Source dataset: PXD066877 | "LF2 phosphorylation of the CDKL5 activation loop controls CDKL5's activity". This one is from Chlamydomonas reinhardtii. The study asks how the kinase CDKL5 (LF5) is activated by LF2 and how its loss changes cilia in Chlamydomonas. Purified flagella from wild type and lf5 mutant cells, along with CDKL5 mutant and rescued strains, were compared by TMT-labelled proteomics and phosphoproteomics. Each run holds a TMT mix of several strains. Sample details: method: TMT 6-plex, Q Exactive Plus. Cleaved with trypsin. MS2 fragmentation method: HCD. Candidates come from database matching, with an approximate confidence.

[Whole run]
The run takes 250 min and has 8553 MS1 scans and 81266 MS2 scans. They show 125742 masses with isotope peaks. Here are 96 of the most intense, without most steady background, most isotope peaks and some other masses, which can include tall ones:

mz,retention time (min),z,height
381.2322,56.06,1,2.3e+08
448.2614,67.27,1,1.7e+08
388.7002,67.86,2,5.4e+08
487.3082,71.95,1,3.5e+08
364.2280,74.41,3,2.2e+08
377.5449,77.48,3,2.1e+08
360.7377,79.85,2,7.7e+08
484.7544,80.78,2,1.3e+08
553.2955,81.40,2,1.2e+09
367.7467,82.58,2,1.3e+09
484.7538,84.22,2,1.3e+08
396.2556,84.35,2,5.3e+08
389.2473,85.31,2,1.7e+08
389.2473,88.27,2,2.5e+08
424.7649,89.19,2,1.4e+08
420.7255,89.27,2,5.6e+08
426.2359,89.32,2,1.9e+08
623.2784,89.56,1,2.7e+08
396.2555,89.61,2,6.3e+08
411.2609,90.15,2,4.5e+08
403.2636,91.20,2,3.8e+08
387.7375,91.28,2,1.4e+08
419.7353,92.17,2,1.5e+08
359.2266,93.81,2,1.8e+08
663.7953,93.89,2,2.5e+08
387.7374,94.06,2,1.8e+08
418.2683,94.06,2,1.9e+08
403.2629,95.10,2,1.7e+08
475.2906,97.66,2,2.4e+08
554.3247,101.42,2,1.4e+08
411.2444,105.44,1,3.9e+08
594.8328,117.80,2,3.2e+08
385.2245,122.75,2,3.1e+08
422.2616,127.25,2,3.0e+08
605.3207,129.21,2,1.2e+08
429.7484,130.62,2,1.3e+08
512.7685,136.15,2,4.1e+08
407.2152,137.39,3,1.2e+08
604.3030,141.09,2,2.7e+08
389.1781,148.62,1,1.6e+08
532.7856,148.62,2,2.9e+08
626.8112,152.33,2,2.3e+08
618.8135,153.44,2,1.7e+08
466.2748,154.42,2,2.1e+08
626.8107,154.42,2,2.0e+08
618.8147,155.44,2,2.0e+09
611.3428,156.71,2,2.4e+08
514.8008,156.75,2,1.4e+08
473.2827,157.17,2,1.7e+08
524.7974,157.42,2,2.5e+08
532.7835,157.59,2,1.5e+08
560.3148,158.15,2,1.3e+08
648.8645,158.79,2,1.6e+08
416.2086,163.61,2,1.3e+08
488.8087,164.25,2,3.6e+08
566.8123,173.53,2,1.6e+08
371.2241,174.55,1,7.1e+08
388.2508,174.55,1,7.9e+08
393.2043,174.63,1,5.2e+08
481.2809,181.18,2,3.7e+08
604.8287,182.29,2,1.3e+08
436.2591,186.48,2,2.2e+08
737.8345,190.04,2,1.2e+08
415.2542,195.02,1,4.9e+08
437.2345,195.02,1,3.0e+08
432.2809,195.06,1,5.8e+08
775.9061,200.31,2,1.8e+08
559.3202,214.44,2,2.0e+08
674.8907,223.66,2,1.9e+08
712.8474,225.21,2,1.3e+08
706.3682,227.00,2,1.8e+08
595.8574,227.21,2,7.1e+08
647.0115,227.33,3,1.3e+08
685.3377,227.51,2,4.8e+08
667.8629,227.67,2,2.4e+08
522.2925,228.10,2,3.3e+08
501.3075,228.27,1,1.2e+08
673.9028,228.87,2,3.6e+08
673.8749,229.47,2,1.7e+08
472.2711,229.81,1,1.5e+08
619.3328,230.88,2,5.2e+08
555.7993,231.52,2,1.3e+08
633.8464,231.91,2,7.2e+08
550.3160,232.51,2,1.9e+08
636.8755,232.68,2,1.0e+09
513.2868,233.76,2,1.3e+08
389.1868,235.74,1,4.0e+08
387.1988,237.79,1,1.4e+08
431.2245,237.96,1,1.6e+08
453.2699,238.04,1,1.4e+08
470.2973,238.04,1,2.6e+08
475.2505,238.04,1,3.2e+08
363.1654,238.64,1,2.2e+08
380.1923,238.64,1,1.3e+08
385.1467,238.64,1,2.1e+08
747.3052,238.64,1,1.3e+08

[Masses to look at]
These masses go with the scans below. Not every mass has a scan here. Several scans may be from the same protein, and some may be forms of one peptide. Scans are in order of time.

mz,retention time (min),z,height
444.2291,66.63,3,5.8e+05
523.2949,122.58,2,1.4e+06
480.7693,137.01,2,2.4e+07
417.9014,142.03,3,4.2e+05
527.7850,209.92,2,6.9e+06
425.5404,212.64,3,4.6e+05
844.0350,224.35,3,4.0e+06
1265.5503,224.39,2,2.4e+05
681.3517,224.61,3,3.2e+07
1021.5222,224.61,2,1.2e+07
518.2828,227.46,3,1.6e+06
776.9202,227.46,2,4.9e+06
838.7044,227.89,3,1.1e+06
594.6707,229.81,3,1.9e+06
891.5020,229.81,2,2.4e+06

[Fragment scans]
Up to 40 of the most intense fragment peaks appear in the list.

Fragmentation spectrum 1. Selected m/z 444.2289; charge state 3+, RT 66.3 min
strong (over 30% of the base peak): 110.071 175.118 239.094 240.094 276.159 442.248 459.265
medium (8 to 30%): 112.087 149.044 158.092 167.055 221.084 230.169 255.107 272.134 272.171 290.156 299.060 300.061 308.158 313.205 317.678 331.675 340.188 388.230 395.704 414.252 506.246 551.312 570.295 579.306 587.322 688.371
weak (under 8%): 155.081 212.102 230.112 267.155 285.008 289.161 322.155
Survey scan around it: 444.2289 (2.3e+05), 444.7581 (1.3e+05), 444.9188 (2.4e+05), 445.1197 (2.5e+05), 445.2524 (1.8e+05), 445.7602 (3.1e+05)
Plausible peptides:
- [TMT6plex]-M[Oxidation]EHTQAVNR | 0.95
Source protein: Kinesin-like protein KLP1 (KLP1, P46870)
Explained peaks:
110.071 → imm(H)
112.087 → imm(R-NH3)
158.092 → y1-NH3
175.118 → y1
212.102 → internal TQ-H2O
230.112 → internal TQ
230.169 → cleaved tag
272.134 → y2-NH3
289.161 → y2
322.155 → b3++
388.230 → y3
442.248 → b2-CH4SO
459.265 → y4
506.246 → b2
570.295 → y5-NH3
579.306 → b3-CH4SO
587.322 → y5
688.371 → y6

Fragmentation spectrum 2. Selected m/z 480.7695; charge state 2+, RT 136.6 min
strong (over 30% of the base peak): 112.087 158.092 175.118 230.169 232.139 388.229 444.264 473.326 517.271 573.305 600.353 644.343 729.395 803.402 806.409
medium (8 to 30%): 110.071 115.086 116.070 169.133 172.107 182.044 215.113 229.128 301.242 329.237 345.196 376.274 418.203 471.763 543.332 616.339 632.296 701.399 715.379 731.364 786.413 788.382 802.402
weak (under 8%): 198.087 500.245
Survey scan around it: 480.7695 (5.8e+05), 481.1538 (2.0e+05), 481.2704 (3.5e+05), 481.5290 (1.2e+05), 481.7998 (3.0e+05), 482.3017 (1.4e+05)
Plausible peptides:
- [TMT6plex]-VDVGEGR | 0.95
Source protein: Kinesin-like protein KLP1 (KLP1, P46870)
Explained peaks:
112.087 → imm(R-NH3)
158.092 → y1-NH3
175.118 → y1
215.113 → y2-NH3
230.169 → cleaved tag
232.139 → y2
301.242 → a1
329.237 → b1
418.203 → y4
444.264 → b2
471.763 → precursor-H2O++
500.245 → y5-NH3
517.271 → y5
543.332 → b3
600.353 → b4
632.296 → y6
701.399 → a5
729.395 → b5
786.413 → b6

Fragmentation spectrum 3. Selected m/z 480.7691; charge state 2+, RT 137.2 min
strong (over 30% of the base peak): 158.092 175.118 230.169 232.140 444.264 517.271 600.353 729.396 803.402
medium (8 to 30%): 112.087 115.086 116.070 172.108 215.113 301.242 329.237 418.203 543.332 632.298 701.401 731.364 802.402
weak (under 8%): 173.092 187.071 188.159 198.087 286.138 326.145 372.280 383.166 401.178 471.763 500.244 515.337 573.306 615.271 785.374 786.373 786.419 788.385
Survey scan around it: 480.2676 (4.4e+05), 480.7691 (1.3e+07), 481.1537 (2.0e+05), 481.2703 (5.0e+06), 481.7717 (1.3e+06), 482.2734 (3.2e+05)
Same precursor as scan 2. The peaks in common include scan 2's b4, b5, b6, y1, y2, y4, y5 and y6.
Plausible peptides:
- [TMT6plex]-VDVGEGR | 0.99
Source protein: Kinesin-like protein KLP1 (KLP1, P46870)
Explained peaks:
112.087 → imm(R-NH3)
158.092 → y1-NH3
175.118 → y1
187.071 → internal GE
215.113 → y2-NH3
230.169 → cleaved tag
232.140 → y2
286.138 → internal VGE
301.242 → a1
329.237 → b1
401.178 → y4-NH3
418.203 → y4
444.264 → b2
471.763 → precursor-H2O++
500.244 → y5-NH3
515.337 → a3
517.271 → y5
543.332 → b3
600.353 → b4
615.271 → y6-NH3
632.298 → y6
701.401 → a5
729.396 → b5
786.419 → b6

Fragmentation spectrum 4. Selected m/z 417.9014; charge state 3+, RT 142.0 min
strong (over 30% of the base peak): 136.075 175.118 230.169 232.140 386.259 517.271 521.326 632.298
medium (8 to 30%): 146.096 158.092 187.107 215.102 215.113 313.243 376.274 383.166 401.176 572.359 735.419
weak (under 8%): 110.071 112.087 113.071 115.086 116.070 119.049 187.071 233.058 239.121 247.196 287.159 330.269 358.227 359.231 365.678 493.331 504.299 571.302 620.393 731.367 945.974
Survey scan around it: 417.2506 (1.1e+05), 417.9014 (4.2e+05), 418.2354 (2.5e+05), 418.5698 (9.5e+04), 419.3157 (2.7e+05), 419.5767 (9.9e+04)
Compared with scan 2, this peptide measures about 291.16 Da heavier. Recurring here: scan 2's y1, y2, y5 and y6. Moved by the same mass: scan 2's b1 to 620.393 (b3 here), b2 to 735.419 (b4 here).
Plausible peptides:
- YK[TMT6plex]VDVGEGR | 0.99
Source protein: Kinesin-like protein KLP1 (KLP1, P46870)
Explained peaks:
112.087 → imm(R-NH3)
136.075 → imm(Y)
158.092 → y1-NH3
175.118 → y1
187.071 → internal GE
187.107 → internal VD-CO
215.102 → internal VD
215.113 → y2-NH3
230.169 → cleaved tag
232.140 → y2
401.176 → y4-NH3
493.331 → a2
504.299 → b2-NH3
517.271 → y5
521.326 → b2
572.359 → internal K[TMT6plex]VD
620.393 → b3
632.298 → y6
731.367 → y7
735.419 → b4

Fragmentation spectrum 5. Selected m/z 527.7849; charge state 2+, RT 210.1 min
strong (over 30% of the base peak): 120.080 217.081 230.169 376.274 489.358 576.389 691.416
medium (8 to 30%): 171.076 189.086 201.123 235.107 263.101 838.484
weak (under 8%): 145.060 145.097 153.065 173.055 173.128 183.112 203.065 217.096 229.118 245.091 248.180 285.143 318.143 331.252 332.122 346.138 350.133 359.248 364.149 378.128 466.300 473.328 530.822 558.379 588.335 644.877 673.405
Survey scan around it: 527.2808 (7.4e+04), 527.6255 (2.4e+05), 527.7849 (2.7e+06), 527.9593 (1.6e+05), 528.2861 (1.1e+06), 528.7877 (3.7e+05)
Plausible peptides:
- TDFDSLK[TMT6plex] | 0.98
Source protein: Kinesin-like protein KLP1 (KLP1, P46870)
Explained peaks:
120.080 → imm(F)
173.128 → internal SL-CO
183.112 → internal SL-H2O
189.086 → a2
201.123 → internal SL
203.065 → internal DS
217.081 → b2
230.169 → cleaved tag
235.107 → internal DF-CO
263.101 → internal DF
332.122 → internal FDS-H2O
346.138 → b3-H2O
350.133 → internal FDS
359.248 → y1-NH3
364.149 → b3
376.274 → y1
378.128 → internal DFD
489.358 → y2
558.379 → y3-H2O
576.389 → y3
673.405 → y4-H2O
691.416 → y4
838.484 → y5

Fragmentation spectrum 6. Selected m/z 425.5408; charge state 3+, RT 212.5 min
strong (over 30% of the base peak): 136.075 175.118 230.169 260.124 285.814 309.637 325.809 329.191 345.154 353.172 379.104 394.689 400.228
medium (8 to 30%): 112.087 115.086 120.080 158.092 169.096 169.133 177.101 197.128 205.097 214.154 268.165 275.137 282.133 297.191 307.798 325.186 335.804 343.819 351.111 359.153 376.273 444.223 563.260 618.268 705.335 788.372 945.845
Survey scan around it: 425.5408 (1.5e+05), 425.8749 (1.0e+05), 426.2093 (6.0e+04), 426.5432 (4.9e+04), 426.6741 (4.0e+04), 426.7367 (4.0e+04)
Plausible peptides: unassigned

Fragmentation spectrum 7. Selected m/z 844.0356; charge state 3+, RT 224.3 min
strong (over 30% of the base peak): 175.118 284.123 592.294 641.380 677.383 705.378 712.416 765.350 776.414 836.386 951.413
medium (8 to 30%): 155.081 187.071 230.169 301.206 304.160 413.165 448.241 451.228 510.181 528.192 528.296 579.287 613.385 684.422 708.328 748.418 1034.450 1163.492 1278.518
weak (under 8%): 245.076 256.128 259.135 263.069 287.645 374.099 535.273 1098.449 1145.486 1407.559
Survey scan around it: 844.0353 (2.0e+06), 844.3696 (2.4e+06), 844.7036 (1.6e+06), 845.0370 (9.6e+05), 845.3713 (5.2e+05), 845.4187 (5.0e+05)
Plausible peptides:
- [TMT6plex]-AM[Oxidation]SGIAPGEEDEM[Oxidation]DAGEQFER | 0.99
Source protein: Kinesin-like protein KLP1 (KLP1, P46870)
Explained peaks:
155.081 → internal PG
175.118 → y1
187.071 → internal GE
230.169 → cleaved tag
245.076 → internal ED
263.069 → internal M[Oxidation]D
284.123 → internal PGE
301.206 → b1
304.160 → y2
413.165 → internal PGEE
448.241 → b2
451.228 → y3
528.192 → internal PGEED
528.296 → b4-CH4SO
535.273 → b3
579.287 → y4
592.294 → b4
641.380 → b5-CH4SO
677.383 → a5
705.378 → b5
708.328 → y5
712.416 → b6-CH4SO
748.418 → a6
765.350 → y6
776.414 → b6
836.386 → y7
951.413 → y8
1034.450 → y9-CH4SO
1098.449 → y9
1163.492 → y10-CH4SO
1278.518 → y11-CH4SO
1407.559 → y12-CH4SO

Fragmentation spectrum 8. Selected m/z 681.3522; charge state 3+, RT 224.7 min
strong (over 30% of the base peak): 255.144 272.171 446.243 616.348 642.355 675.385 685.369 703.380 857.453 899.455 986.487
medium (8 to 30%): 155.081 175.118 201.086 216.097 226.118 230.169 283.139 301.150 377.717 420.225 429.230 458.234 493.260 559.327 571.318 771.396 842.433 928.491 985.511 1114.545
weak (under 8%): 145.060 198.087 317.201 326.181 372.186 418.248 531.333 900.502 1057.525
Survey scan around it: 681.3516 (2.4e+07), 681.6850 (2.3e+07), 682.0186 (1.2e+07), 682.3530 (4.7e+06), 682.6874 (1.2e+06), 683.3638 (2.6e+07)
Plausible peptides:
- [TMT6plex]-SELGSPGAGASGAEALGEPR | 0.99
Source protein: Kinesin-like protein KLP1 (KLP1, P46870)
Explained peaks:
145.060 → internal GS
155.081 → internal PG
175.118 → y1
198.087 → internal GAS-H2O
201.086 → internal AE
216.097 → internal GAS
226.118 → internal PGA
230.169 → cleaved tag
255.144 → y2-NH3
272.171 → y2
283.139 → internal PGAG
317.201 → b1
418.248 → a2
446.243 → b2
458.234 → y4
531.333 → a3
559.327 → b3
571.318 → y5
616.348 → b4
642.355 → y6
675.385 → a5
685.369 → b5-H2O
703.380 → b5
771.396 → y7
842.433 → y8
857.453 → b7
899.455 → y9
928.491 → b8
985.511 → b9
986.487 → y10
1057.525 → y11
1114.545 → y12

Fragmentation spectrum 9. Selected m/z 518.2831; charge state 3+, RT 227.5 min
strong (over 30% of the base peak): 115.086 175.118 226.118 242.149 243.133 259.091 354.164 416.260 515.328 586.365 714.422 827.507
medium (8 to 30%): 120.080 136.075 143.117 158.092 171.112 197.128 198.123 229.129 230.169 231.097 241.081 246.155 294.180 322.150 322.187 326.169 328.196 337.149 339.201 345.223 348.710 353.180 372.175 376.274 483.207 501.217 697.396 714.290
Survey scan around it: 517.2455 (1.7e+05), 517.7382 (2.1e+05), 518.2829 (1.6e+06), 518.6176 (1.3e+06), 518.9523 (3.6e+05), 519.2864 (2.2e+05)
Plausible peptides:
- EELEPQIQAVAVAR | 0.99
Source protein: Kinesin-like protein KLP1 (KLP1, P46870)
Explained peaks:
143.117 → internal AV-CO
158.092 → y1-NH3
171.112 → internal AV
175.118 → y1
198.123 → internal PQ-CO
226.118 → internal PQ
229.129 → y2-NH3
231.097 → a2
241.081 → b2-H2O
242.149 → internal QI
243.133 → internal EL
246.155 → y2
259.091 → b2
328.196 → y3-NH3
339.201 → internal PQI
345.223 → y3
354.164 → b3-H2O
372.175 → b3
416.260 → y4
483.207 → b4-H2O
501.217 → b4
515.328 → y5
586.365 → y6
697.396 → y7-NH3
714.422 → y7
827.507 → y8

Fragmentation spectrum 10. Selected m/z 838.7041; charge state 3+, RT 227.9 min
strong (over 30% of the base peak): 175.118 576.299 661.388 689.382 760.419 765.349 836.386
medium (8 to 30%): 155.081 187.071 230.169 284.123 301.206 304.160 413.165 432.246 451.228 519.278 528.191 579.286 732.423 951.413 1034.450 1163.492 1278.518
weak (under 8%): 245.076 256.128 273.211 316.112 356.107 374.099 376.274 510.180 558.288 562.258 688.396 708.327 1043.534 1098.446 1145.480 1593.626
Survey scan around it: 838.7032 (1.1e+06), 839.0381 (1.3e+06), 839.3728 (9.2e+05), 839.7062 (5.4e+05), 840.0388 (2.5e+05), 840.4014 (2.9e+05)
Relative to scan 7, this peptide measures about 15.99 Da lighter. The peaks in common include scan 7's y2, y3, y4, y5, y6, y7, y8 and y9. Moved by the same mass: that scan's b2 to 432.246, b3 to 519.278, b4 to 576.299, b5 to 689.382, b6 to 760.419.
Plausible peptides:
- [TMT6plex]-AMSGIAPGEEDEM[Oxidation]DAGEQFER | 0.99
Source protein: Kinesin-like protein KLP1 (KLP1, P46870)
Explained peaks:
155.081 → internal PG
175.118 → y1
187.071 → internal GE
230.169 → cleaved tag
245.076 → internal ED
273.211 → a1
284.123 → internal PGE
301.206 → b1
304.160 → y2
316.112 → internal GEE
413.165 → internal PGEE
432.246 → b2
451.228 → y3
519.278 → b3
528.191 → internal PGEED
558.288 → b4-H2O
562.258 → y4-NH3
576.299 → b4
579.286 → y4
661.388 → a5
689.382 → b5
708.327 → y5
732.423 → a6
760.419 → b6
765.349 → y6
836.386 → y7
951.413 → y8
1034.450 → y9-CH4SO
1043.534 → b9
1098.446 → y9
1163.492 → y10-CH4SO
1278.518 → y11-CH4SO
1593.626 → y14-CH4SO

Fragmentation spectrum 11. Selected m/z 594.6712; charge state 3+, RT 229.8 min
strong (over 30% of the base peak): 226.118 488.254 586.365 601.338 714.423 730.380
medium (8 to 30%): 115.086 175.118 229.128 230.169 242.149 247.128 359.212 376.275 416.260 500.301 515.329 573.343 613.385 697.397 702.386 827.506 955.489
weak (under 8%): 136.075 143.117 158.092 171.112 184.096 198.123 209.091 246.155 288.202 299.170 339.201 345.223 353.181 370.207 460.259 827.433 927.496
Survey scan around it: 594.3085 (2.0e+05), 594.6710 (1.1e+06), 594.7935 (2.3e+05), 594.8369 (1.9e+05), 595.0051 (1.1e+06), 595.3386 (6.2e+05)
Relative to scan 9, this peptide measures about 229.16 Da heavier. Shared peaks include scan 9's y1, y2, y3, y4, y5, y6, y7 and y8. Shifted by that mass: scan 9's b2 to 488.254, b3 to 601.338, b4 to 730.380.
Plausible peptides:
- [TMT6plex]-EELEPQIQAVAVAR | 0.99
Source protein: Kinesin-like protein KLP1 (KLP1, P46870)
Explained peaks:
143.117 → internal AV-CO
158.092 → y1-NH3
171.112 → internal AV
175.118 → y1
198.123 → internal PQ-CO
226.118 → internal PQ
229.128 → y2-NH3
230.169 → cleaved tag
242.149 → internal QI
246.155 → y2
299.170 → internal QAV
339.201 → internal PQI
345.223 → y3
359.212 → b1
370.207 → internal QIQ
416.260 → y4
460.259 → a2
488.254 → b2
515.329 → y5
573.343 → a3
586.365 → y6
601.338 → b3
697.397 → y7-NH3
702.386 → a4
714.423 → y7
730.380 → b4
827.433 → b5
827.506 → y8
927.496 → a6
955.489 → b6

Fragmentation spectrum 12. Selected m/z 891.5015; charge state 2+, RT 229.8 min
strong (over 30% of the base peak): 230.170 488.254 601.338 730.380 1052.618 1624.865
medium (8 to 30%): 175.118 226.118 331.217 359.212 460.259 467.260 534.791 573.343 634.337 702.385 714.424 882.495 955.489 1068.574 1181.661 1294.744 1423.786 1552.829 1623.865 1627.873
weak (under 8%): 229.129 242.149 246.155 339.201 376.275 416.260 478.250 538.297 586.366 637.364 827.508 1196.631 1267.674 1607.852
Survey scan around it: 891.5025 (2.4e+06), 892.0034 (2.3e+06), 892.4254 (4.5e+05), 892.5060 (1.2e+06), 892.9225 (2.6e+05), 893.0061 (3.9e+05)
Same neutral mass as scan 11, at another charge and at about the same time. Shared peaks include that scan's b4, b6, y1, y2, y4, y6, y7 and y8.
Plausible peptides:
- [TMT6plex]-EELEPQIQAVAVAR | 0.99
Source protein: Kinesin-like protein KLP1 (KLP1, P46870)
Explained peaks:
175.118 → y1
226.118 → internal PQ
229.129 → y2-NH3
230.170 → cleaved tag
242.149 → internal QI
246.155 → y2
331.217 → a1
339.201 → internal PQI
359.212 → b1
416.260 → y4
460.259 → a2
467.260 → internal PQIQ
488.254 → b2
538.297 → internal PQIQA
573.343 → a3
586.366 → y6
601.338 → b3
637.364 → internal PQIQAV
702.385 → a4
714.424 → y7
730.380 → b4
827.508 → y8
882.495 → precursor-H2O++
955.489 → b6
1052.618 → y10
1068.574 → b7
1181.661 → y11
1196.631 → b8
1267.674 → b9
1294.744 → y12
1423.786 → y13

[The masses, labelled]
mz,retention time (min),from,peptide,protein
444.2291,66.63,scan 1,[TMT6plex]-M[Oxidation]EHTQAVNR,KLP1
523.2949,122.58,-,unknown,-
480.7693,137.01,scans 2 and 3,[TMT6plex]-VDVGEGR,KLP1
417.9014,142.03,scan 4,YK[TMT6plex]VDVGEGR,KLP1
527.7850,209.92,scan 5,TDFDSLK[TMT6plex],KLP1
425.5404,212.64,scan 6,unknown,-
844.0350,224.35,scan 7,[TMT6plex]-AM[Oxidation]SGIAPGEEDEM[Oxidation]DAGEQFER,KLP1
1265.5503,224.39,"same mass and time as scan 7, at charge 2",[TMT6plex]-AM[Oxidation]SGIAPGEEDEM[Oxidation]DAGEQFER,KLP1
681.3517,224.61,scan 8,[TMT6plex]-SELGSPGAGASGAEALGEPR,KLP1
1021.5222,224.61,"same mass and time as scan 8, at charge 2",[TMT6plex]-SELGSPGAGASGAEALGEPR,KLP1
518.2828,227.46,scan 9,EELEPQIQAVAVAR,KLP1
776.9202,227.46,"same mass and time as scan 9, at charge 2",EELEPQIQAVAVAR,KLP1
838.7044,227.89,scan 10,[TMT6plex]-AMSGIAPGEEDEM[Oxidation]DAGEQFER,KLP1
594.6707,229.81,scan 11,[TMT6plex]-EELEPQIQAVAVAR,KLP1
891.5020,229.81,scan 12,[TMT6plex]-EELEPQIQAVAVAR,KLP1

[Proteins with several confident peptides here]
- Scans 1, 2, 3, 4, 5, 7, 8, 9, 10, 11 and 12: 7 peptides of Kinesin-like protein KLP1 (KLP1, P46870). These scans cover residues 489-508, 559-567, 644-650, 654-667, 695-715 and 764-772 of its 776 residues.